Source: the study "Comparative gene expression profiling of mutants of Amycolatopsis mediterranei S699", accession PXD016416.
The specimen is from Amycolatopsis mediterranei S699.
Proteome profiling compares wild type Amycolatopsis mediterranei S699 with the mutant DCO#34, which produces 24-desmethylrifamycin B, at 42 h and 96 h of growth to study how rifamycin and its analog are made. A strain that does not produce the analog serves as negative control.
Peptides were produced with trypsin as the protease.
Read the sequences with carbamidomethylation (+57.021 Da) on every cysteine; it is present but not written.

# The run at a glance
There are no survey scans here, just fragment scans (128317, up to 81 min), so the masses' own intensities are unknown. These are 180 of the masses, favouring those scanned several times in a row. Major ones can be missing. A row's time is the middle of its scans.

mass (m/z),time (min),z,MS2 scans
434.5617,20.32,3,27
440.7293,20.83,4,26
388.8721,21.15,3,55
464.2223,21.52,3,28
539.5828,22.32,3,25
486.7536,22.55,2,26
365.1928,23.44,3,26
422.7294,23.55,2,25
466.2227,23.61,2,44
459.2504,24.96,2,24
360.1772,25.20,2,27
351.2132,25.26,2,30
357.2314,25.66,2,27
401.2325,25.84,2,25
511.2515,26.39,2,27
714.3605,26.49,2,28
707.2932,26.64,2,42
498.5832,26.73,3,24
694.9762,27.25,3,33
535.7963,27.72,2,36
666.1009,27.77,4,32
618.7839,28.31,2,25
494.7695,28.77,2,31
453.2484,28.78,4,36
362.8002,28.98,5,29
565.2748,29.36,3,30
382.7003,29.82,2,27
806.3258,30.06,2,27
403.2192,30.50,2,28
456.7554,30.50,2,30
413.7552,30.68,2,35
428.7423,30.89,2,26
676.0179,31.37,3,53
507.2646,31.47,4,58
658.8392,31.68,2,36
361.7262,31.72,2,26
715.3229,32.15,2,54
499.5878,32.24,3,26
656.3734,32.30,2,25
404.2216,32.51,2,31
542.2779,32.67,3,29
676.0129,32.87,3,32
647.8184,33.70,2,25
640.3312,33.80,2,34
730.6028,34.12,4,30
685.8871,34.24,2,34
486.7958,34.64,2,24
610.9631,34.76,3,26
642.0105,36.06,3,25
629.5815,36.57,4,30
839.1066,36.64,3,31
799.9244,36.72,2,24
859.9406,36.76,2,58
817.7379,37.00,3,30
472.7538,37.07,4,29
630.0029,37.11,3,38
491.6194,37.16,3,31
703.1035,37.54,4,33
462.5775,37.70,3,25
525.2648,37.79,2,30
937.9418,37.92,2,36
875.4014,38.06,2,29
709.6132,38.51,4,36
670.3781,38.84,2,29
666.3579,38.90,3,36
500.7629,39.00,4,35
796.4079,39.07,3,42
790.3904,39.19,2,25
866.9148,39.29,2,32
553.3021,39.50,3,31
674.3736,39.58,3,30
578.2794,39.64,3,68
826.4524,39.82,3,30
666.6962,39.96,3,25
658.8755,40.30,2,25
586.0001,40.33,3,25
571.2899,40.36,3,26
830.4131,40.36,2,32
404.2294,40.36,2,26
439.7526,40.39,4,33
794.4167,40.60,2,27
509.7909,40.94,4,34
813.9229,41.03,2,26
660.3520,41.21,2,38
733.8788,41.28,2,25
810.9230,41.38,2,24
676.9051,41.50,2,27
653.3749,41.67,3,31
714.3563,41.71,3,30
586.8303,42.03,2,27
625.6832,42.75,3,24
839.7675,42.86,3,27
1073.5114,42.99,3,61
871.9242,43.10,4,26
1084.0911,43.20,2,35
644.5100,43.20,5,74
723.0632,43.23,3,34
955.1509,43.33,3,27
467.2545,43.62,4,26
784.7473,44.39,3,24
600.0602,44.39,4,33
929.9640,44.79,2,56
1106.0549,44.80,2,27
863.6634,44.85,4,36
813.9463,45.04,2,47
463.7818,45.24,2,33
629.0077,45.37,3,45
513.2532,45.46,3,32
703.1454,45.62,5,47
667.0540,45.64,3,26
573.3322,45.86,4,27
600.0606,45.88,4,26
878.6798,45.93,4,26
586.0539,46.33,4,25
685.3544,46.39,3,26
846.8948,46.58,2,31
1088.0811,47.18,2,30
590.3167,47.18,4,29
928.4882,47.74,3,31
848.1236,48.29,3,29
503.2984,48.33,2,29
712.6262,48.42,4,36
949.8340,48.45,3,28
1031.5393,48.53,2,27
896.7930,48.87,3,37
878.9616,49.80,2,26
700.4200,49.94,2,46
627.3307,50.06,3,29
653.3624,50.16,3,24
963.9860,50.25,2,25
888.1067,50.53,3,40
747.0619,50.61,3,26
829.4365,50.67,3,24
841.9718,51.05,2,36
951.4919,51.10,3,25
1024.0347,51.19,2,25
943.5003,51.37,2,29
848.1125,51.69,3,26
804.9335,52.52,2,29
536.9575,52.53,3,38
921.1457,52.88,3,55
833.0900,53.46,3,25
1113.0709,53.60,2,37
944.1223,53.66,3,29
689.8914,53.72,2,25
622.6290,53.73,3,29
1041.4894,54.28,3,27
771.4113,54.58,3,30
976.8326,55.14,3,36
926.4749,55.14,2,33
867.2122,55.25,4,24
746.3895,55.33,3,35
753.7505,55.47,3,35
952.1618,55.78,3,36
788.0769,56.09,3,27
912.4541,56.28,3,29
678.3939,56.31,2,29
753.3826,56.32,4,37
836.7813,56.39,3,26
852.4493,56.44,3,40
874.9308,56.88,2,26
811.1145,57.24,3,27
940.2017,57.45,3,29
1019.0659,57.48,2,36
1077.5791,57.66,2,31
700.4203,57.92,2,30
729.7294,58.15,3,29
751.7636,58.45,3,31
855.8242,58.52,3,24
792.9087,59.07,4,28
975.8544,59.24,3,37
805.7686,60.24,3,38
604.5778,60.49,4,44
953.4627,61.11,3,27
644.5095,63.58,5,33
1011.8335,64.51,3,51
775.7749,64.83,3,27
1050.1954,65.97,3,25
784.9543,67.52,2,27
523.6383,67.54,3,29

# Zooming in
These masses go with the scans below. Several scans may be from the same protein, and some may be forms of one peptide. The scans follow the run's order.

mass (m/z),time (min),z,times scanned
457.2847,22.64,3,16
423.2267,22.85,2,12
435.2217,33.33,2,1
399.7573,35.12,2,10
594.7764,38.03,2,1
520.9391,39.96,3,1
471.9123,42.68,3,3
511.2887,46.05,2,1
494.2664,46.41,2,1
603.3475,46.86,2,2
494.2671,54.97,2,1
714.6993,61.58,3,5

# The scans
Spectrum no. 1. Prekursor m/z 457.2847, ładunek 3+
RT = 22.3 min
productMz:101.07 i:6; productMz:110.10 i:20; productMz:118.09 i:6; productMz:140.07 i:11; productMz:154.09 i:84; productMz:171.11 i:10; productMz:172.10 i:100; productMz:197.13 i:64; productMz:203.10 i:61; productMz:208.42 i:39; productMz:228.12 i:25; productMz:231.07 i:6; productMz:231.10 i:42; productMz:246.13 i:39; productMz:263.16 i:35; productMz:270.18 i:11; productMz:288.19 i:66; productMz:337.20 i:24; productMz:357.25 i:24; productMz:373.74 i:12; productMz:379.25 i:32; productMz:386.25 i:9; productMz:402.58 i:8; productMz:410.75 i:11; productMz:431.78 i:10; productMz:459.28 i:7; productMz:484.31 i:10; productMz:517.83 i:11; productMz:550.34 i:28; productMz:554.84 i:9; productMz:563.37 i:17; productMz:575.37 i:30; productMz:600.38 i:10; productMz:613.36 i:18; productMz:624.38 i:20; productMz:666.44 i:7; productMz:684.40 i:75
Candidate sequences: none found

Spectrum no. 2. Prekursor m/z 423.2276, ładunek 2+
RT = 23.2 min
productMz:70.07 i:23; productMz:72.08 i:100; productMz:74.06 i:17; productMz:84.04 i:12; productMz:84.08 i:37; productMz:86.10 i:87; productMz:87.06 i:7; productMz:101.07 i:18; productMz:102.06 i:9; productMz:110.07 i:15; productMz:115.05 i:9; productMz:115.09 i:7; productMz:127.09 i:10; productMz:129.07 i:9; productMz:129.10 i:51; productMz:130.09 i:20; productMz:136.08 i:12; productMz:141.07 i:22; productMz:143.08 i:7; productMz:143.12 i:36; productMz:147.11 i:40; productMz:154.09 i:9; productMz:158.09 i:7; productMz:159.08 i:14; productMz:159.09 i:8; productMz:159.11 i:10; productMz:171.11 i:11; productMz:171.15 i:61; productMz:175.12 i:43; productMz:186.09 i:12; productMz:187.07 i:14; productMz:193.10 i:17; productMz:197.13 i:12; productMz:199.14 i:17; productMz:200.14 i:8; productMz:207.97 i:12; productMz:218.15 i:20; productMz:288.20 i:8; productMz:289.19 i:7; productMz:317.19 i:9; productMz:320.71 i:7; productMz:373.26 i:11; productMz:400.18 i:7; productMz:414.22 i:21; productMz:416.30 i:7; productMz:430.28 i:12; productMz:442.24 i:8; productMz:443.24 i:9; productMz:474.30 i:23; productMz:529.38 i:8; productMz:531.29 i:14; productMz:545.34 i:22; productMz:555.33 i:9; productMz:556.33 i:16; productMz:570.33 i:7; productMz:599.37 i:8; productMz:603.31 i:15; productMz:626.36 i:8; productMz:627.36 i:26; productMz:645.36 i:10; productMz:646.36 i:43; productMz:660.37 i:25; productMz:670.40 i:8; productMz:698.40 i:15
Candidate sequences:
1. GGADATVVR | 99%
From: Prolyl oligopeptidase (RAM_12210, A0A9R0NUM7)
Identified fragments: 175.12 y1, 373.26 y3, 474.30 y4, 545.34 y5, 660.37 y6, 115.05 b2, 186.09 b3, 87.06 a2, 158.09 a3, 414.22 prec-H2O^2, 72.08 immonium V, 74.06 immonium T

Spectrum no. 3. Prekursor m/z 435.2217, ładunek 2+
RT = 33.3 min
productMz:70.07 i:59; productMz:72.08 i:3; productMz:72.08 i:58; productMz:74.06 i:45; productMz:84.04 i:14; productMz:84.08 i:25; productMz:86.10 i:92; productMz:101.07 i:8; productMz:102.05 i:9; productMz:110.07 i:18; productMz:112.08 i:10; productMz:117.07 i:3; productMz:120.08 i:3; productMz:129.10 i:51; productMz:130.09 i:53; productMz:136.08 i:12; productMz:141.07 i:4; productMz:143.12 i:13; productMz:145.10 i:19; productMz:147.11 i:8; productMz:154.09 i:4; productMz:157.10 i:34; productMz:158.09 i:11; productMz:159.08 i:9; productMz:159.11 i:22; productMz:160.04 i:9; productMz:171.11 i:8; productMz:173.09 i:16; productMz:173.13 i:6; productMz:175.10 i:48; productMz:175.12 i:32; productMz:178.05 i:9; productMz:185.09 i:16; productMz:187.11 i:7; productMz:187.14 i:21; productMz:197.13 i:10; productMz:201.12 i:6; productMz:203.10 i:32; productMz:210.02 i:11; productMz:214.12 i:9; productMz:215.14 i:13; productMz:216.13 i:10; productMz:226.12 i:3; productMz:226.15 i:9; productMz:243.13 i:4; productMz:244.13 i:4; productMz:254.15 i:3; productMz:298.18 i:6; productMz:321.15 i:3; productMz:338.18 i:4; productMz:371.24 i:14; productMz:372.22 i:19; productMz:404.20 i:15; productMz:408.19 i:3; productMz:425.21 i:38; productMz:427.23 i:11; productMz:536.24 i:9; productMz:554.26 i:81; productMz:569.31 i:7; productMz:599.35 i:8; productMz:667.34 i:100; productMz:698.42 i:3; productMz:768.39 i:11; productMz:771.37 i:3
Candidate sequences:
1. TTLESYR | 99%
From: Prolyl oligopeptidase (RAM_12210, A0A9R0NUM7)
Identified fragments: 175.12 y1, 338.18 y2, 425.21 y3, 554.26 y4, 667.34 y5, 768.39 y6, 203.10 b2, 158.09 y1-NH3, 321.15 y2-NH3, 408.19 y3-NH3, 536.24 y4-H2O, 185.09 b2-H2O, 298.18 b3-H2O, 74.06 a1, 187.14 int. TL-CO, 197.13 int. TL-H2O, 215.14 int. TL, 243.13 int. LE, 84.04 immonium E-H2O, 86.10 immonium L/I, 102.05 immonium E, 136.08 immonium Y

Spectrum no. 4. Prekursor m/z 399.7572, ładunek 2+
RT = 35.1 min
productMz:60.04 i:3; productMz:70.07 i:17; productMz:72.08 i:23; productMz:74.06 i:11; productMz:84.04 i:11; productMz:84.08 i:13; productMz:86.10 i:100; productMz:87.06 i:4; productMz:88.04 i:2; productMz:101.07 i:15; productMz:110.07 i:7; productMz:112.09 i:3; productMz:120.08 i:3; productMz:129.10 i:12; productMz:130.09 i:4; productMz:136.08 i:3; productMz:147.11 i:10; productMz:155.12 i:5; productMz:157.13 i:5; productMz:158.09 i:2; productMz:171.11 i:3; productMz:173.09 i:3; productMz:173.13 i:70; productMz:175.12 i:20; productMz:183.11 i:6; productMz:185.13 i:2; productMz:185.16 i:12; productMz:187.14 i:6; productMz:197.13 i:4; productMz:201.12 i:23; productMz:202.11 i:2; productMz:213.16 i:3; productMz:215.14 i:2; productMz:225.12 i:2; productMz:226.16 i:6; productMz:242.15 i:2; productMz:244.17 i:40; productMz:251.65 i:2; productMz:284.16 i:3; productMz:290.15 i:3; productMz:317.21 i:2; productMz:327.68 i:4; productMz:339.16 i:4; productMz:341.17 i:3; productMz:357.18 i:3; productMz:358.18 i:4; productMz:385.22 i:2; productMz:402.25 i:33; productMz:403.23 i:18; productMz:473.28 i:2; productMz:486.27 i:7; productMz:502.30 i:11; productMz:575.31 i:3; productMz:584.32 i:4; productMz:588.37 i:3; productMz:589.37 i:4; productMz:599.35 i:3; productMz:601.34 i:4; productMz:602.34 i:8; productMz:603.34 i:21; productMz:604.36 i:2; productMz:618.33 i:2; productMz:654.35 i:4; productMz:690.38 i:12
Candidate sequences: no peptide assigned

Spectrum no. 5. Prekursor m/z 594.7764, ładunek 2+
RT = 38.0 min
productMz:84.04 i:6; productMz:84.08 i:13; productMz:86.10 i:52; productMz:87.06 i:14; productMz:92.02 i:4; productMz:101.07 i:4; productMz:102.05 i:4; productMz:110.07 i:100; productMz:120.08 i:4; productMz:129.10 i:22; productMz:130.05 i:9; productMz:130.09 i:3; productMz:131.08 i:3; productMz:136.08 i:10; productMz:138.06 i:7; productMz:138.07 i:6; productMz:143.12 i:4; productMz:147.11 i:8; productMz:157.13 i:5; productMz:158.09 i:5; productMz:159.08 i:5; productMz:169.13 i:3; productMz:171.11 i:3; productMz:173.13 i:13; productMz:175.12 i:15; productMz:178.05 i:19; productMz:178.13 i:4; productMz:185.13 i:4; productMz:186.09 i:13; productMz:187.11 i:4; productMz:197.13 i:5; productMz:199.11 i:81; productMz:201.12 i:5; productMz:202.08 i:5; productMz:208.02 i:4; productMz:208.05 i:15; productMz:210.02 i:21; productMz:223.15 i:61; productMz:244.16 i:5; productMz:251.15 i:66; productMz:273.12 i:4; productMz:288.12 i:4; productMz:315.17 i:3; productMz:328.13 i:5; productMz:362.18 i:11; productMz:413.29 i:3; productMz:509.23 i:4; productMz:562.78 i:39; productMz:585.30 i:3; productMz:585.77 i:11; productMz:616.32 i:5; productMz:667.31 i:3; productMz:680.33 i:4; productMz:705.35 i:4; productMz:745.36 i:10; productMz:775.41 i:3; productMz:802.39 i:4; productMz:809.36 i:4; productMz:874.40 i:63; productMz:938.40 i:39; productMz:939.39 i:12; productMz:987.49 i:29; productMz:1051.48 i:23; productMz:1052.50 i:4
Candidate sequences:
1. HLEEWM[Oxidation]ATR | 99%
From: Uncharacterized protein (RAM_11055, A0A9R0NU71)
Identified fragments: 175.12 y1, 809.36 y6, 938.40 y7, 1051.48 y8, 251.15 b2, 509.23 b4, 158.09 y1-NH3, 616.32 y5-CH4SO, 874.40 y7-CH4SO, 987.49 y8-CH4SO, 362.18 b3-H2O, 223.15 a2, 562.78 prec-CH4SO^2, 585.77 prec-H2O^2, 84.04 immonium E-H2O, 86.10 immonium L/I, 102.05 immonium E, 110.07 immonium H

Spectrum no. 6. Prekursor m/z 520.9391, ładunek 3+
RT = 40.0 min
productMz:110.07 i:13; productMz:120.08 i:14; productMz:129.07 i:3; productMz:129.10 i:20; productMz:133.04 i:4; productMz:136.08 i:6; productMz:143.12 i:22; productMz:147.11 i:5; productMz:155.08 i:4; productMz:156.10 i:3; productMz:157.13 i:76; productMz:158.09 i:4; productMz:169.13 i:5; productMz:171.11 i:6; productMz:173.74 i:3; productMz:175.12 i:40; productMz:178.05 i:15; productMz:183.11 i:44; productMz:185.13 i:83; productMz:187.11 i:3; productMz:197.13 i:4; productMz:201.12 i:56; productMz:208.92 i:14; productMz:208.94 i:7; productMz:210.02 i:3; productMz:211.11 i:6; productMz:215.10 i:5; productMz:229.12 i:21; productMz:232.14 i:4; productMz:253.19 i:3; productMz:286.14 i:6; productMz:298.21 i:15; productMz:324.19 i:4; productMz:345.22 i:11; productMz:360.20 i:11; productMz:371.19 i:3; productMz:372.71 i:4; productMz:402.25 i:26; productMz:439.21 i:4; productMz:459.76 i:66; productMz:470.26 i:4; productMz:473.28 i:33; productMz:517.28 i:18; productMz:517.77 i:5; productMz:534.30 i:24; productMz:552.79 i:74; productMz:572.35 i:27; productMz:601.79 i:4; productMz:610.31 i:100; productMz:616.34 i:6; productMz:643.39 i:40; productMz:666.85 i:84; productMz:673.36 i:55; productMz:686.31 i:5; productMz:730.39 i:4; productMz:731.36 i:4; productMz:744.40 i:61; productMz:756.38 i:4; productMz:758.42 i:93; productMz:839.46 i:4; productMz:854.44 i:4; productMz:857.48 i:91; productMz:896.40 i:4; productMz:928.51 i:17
Candidate sequences:
1. EVLDADDRIPYVR | 99%
From: Prolyl oligopeptidase (RAM_12210, A0A9R0NUM7)
Identified fragments: 175.12 y1, 534.30 y4, 402.25 y6^2, 459.76 y7^2, 517.28 y8^2, 552.79 y9^2, 610.31 y10^2, 666.85 y11^2, 229.12 b2, 158.09 y1-NH3, 601.79 y10-NH3^2, 211.11 b2-H2O, 324.19 b3-H2O, 439.21 b4-H2O, 896.40 b8-H2O, 201.12 a2, 136.08 immonium Y
Looks chimeric with: LAVDAVLQGR, charge 2, m/z 521.31; its peaks: 185.13 b2, 232.14 y2, 360.20 y3, 470.26 b5, 473.28 y4, 572.35 y5, 643.39 y6, 758.42 y7, 857.48 y8

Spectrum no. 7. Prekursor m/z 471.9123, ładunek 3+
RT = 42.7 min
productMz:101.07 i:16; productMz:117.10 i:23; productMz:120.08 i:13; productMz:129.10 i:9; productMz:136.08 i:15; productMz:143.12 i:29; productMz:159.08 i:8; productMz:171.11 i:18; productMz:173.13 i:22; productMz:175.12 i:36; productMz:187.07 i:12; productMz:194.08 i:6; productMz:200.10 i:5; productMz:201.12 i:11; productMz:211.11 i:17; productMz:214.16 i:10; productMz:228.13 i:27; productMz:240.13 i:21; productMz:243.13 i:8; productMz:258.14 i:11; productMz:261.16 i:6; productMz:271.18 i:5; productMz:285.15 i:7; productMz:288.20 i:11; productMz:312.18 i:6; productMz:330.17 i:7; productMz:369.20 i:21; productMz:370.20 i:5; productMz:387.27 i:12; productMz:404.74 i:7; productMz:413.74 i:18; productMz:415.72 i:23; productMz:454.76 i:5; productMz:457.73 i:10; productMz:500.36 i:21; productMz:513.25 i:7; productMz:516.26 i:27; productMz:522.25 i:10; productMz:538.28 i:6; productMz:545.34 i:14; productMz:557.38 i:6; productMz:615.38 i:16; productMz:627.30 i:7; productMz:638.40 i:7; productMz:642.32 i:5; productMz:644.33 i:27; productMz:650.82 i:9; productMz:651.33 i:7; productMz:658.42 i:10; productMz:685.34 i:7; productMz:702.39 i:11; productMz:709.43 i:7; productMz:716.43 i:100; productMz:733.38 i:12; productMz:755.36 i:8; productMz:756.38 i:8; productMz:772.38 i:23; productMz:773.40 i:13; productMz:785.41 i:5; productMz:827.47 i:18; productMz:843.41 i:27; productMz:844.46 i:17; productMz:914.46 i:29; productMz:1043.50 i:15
Candidate sequences:
1. IGSLEAAQQFGHR | 99%
From: Uncharacterized protein (RAM_11055, A0A9R0NU71)
Identified fragments: 175.12 y1, 369.20 y3, 516.26 y4, 644.33 y5, 772.38 y6, 843.41 y7, 914.46 y8, 457.73 y8^2, 1043.50 y9, 522.25 y9^2, 650.82 y12^2, 171.11 b2, 258.14 b3, 627.30 y5-NH3, 755.36 y6-NH3, 513.25 y9-H2O^2, 240.13 b3-H2O, 143.12 a2, 330.17 int. SLE, 101.07 immonium Q, 120.08 immonium F
Looks chimeric with: VGQISAVIR, charge 2, m/z 471.79; its peaks: 285.15 b3, 288.20 y2, 387.27 y3, 545.34 y5, 658.42 y6

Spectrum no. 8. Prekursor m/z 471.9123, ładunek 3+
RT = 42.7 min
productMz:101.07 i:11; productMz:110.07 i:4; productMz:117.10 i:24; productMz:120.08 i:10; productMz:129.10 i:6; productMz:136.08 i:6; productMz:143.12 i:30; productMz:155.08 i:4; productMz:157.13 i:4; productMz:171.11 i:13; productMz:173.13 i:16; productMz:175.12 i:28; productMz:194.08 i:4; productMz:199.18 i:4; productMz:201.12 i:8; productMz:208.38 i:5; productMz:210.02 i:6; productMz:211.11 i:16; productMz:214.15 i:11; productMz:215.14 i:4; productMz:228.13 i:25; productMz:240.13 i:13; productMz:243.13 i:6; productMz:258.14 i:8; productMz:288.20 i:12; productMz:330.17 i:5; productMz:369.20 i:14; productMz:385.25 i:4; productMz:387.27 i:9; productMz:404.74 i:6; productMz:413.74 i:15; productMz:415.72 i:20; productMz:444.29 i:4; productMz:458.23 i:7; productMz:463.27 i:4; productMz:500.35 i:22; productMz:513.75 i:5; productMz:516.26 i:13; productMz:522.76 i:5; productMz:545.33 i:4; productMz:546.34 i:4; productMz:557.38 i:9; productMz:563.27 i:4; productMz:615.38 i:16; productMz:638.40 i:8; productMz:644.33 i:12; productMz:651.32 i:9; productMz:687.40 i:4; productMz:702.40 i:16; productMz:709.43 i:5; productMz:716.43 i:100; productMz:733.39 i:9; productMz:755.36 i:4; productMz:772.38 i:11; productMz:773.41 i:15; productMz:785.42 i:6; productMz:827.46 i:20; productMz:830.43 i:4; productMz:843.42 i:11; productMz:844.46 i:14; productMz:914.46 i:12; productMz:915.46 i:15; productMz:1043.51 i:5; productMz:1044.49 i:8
The same precursor as scan 7 and at about the same time. The peaks in common include that scan's y1, y3, y4, y5, y6, y7, y8 and y9.
Candidate sequences:
1. IGSLEAAQQFGHR | 99%
From: Uncharacterized protein (RAM_11055, A0A9R0NU71)
Identified fragments: 175.12 y1, 369.20 y3, 516.26 y4, 644.33 y5, 772.38 y6, 843.42 y7, 914.46 y8, 1043.51 y9, 171.11 b2, 258.14 b3, 755.36 y6-NH3, 513.75 y9-NH3^2, 240.13 b3-H2O, 143.12 a2, 330.17 int. SLE, 101.07 immonium Q, 110.07 immonium H, 120.08 immonium F

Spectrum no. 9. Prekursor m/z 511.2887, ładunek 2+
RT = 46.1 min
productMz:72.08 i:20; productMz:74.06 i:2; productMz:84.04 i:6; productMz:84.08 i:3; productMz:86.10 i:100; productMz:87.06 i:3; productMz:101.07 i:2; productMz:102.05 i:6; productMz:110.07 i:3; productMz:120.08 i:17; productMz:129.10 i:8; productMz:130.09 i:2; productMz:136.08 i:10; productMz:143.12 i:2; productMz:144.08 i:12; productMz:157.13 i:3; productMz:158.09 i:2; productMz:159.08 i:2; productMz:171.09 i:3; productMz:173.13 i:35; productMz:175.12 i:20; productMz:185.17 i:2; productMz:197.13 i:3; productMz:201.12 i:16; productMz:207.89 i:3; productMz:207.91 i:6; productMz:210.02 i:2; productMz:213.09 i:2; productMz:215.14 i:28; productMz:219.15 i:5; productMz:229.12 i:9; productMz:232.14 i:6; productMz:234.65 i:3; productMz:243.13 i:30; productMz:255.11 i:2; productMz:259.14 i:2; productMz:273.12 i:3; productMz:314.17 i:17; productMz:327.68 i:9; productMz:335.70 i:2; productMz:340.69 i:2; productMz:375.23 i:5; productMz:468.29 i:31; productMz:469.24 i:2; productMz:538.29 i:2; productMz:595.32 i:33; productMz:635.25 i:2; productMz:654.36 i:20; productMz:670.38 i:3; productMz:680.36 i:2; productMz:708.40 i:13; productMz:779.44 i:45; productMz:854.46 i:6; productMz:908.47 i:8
Candidate sequences:
1. LEALGYVTR | 99%
From: MarR family transcriptional regulator (RAM_17470, A0A9R0NWS1)
Identified fragments: 175.12 y1, 375.23 y3, 538.29 y4, 595.32 y5, 708.40 y6, 779.44 y7, 243.13 b2, 314.17 b3, 158.09 y1-NH3, 259.14 y2-NH3, 215.14 a2, 173.13 int. VT-CO, 201.12 int. VT, 72.08 immonium V, 74.06 immonium T, 84.04 immonium E-H2O, 86.10 immonium L/I, 102.05 immonium E, 136.08 immonium Y

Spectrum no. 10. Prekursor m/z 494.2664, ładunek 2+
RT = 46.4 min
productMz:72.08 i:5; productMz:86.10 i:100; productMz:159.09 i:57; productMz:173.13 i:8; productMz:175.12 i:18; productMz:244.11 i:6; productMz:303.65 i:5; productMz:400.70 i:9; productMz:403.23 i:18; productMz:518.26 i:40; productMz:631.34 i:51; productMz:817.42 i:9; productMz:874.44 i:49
Candidate sequences:
1. IGWIDLDR | 99%
From: Prolyl oligopeptidase (RAM_12210, A0A9R0NUM7)
Identified fragments: 175.12 y1, 403.23 y3, 518.26 y4, 631.34 y5, 817.42 y6, 874.44 y7, 400.70 y6-NH3^2, 244.11 int. GW, 86.10 immonium L/I, 159.09 immonium W

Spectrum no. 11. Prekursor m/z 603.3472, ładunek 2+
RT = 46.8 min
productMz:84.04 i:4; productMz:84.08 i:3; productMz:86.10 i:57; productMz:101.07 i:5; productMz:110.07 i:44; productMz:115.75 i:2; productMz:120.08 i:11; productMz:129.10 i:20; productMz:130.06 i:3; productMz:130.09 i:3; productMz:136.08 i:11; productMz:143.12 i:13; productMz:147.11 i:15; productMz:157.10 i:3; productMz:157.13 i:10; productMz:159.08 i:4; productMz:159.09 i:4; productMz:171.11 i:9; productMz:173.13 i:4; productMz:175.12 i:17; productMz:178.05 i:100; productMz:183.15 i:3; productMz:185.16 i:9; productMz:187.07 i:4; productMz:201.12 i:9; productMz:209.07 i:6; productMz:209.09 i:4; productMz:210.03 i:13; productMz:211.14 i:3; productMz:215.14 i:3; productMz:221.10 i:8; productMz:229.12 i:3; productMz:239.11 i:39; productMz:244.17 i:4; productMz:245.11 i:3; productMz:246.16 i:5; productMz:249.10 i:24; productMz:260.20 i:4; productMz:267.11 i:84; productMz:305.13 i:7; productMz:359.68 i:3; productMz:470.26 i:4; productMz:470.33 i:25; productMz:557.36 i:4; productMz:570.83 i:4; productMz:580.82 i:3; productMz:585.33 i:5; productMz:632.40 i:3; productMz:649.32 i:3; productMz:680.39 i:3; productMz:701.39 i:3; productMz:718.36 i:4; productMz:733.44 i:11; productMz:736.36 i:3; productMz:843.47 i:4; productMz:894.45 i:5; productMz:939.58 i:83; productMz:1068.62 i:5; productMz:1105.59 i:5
Candidate sequences:
1. HEPATLSPLLK | 99%
From: MarR family transcriptional regulator (RAM_17470, A0A9R0NWS1)
Identified fragments: 147.11 y1, 260.20 y2, 470.33 y4, 557.36 y5, 939.58 y9, 1068.62 y10, 267.11 b2, 649.32 b6, 736.36 b7, 129.10 y1-H2O, 130.09 y1-NH3, 249.10 b2-H2O, 359.68 b7-H2O^2, 239.11 a2, 173.13 int. LS-CO, 183.15 int. PL-CO, 201.12 int. LS, 211.14 int. PL, 215.14 int. TL, 470.26 int. PATLS, 84.04 immonium E-H2O, 84.08 immonium K-NH3, 86.10 immonium L/I, 110.07 immonium H

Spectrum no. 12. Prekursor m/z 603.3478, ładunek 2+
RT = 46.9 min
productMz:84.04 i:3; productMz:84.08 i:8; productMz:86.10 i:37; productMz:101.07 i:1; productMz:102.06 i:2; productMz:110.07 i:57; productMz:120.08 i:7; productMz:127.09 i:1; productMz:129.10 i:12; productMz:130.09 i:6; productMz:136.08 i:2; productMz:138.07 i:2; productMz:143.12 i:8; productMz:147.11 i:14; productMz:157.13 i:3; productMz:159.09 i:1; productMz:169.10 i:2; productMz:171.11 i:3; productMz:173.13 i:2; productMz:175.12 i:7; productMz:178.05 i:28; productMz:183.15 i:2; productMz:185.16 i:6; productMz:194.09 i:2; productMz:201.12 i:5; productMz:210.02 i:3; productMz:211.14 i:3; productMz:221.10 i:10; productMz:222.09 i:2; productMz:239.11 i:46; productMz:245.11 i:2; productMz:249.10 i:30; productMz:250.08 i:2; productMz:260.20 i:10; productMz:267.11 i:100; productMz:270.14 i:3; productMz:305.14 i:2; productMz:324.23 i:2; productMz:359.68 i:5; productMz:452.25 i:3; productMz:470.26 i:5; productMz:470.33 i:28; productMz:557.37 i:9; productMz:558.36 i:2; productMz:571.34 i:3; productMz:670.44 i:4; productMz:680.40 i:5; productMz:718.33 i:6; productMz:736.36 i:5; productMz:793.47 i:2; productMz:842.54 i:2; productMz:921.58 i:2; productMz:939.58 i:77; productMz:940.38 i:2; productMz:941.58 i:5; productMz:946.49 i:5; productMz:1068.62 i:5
Same precursor as scan 11 and at about the same time. The peaks in common include scan 11's b2, b7, y1, y2, y4, y5, y9 and y10.
Candidate sequences:
1. HEPATLSPLLK | 99%
From: MarR family transcriptional regulator (RAM_17470, A0A9R0NWS1)
Identified fragments: 147.11 y1, 260.20 y2, 470.33 y4, 557.37 y5, 670.44 y6, 842.54 y8, 939.58 y9, 1068.62 y10, 267.11 b2, 736.36 b7, 946.49 b9, 129.10 y1-H2O, 130.09 y1-NH3, 921.58 y9-H2O, 249.10 b2-H2O, 359.68 b7-H2O^2, 239.11 a2, 169.10 int. PA, 173.13 int. LS-CO, 183.15 int. PL-CO, 201.12 int. LS, 211.14 int. PL, 270.14 int. PAT, 324.23 int. PLL, 470.26 int. PATLS, 84.04 immonium E-H2O, 84.08 immonium K-NH3, 86.10 immonium L/I, 102.06 immonium E, 110.07 immonium H

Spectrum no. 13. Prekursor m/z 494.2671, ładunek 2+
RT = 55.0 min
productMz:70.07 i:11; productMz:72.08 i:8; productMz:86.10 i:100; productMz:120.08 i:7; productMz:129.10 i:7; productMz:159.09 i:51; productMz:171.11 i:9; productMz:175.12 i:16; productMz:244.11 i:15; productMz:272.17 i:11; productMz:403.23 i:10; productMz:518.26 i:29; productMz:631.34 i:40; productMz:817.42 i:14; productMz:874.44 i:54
The same precursor as scan 10, but 9 min later. Shared peaks include that scan's y1, y3, y4, y5, y6 and y7.
Candidate sequences:
1. IGWIDLDR | 99%
From: Prolyl oligopeptidase (RAM_12210, A0A9R0NUM7)
Identified fragments: 175.12 y1, 403.23 y3, 518.26 y4, 631.34 y5, 817.42 y6, 874.44 y7, 171.11 b2, 244.11 int. GW, 86.10 immonium L/I, 159.09 immonium W

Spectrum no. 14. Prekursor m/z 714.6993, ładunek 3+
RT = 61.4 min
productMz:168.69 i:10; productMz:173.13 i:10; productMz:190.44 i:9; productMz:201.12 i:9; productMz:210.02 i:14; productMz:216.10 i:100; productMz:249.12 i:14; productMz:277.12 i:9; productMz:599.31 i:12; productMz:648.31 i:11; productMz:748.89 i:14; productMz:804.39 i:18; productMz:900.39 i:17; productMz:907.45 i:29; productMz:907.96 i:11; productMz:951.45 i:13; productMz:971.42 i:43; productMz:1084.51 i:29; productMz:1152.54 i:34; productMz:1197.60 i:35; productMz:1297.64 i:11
Candidate sequences:
1. TNITDTTVVLIAHDGEWTR | 90%
From: Uncharacterized protein (RAM_11055, A0A9R0NU71)
Identified fragments: 648.31 y5, 900.39 y7, 971.42 y8, 1084.51 y9, 1197.60 y10, 599.31 y10^2, 748.89 y13^2, 907.45 y16^2, 216.10 b2, 173.13 int. TV-CO, 201.12 int. TV

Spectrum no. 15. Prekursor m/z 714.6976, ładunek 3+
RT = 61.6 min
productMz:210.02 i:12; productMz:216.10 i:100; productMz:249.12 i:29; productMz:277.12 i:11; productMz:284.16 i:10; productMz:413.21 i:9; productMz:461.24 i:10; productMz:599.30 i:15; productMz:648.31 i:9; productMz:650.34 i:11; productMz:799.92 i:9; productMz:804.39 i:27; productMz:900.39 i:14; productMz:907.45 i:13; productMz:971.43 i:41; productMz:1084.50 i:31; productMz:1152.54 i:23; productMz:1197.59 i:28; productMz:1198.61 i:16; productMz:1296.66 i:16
The same precursor as scan 14 and at about the same time. Recurring here: that scan's b2, y5, y7, y8, y9, y10, y10^2 and y16^2.
Candidate sequences:
1. TNITDTTVVLIAHDGEWTR | 90%
From: Uncharacterized protein (RAM_11055, A0A9R0NU71)
Identified fragments: 648.31 y5, 900.39 y7, 971.43 y8, 1084.50 y9, 1197.59 y10, 599.30 y10^2, 1296.66 y11, 907.45 y16^2, 216.10 b2, 413.21 b4-NH3

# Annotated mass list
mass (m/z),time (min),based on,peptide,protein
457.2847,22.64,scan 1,unlabelled,-
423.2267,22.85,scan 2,GGADATVVR,Prolyl oligopeptidase (A0A9R0NUM7)
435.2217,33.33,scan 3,TTLESYR,Prolyl oligopeptidase (A0A9R0NUM7)
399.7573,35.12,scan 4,unlabelled,-
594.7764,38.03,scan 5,HLEEWM[Oxidation]ATR,Uncharacterized protein (A0A9R0NU71)
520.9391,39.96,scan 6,EVLDADDRIPYVR,Prolyl oligopeptidase (A0A9R0NUM7)
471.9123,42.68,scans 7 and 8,IGSLEAAQQFGHR,Uncharacterized protein (A0A9R0NU71)
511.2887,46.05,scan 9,LEALGYVTR,MarR family transcriptional regulator (A0A9R0NWS1)
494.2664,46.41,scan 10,IGWIDLDR,Prolyl oligopeptidase (A0A9R0NUM7)
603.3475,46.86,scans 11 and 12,HEPATLSPLLK,MarR family transcriptional regulator (A0A9R0NWS1)
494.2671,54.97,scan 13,IGWIDLDR,Prolyl oligopeptidase (A0A9R0NUM7)
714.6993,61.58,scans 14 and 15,TNITDTTVVLIAHDGEWTR,Uncharacterized protein (A0A9R0NU71)

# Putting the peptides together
- Scans 2, 3, 6, 10 and 13: 4 peptides of Prolyl oligopeptidase (RAM_12210, A0A9R0NUM7). These scans cover residues 48-60, 83-89, 134-142 and 165-172 of its 670 residues.
- Scans 5, 7, 8, 14 and 15: 3 peptides of Uncharacterized protein (RAM_11055, A0A9R0NU71). These scans cover residues 33-41, 52-70 and 73-85 of its 114 residues.
- Scans 9, 11 and 12: 2 peptides of MarR family transcriptional regulator (RAM_17470, A0A9R0NWS1). These scans cover residues 67-77 and 79-87 of its 145 residues.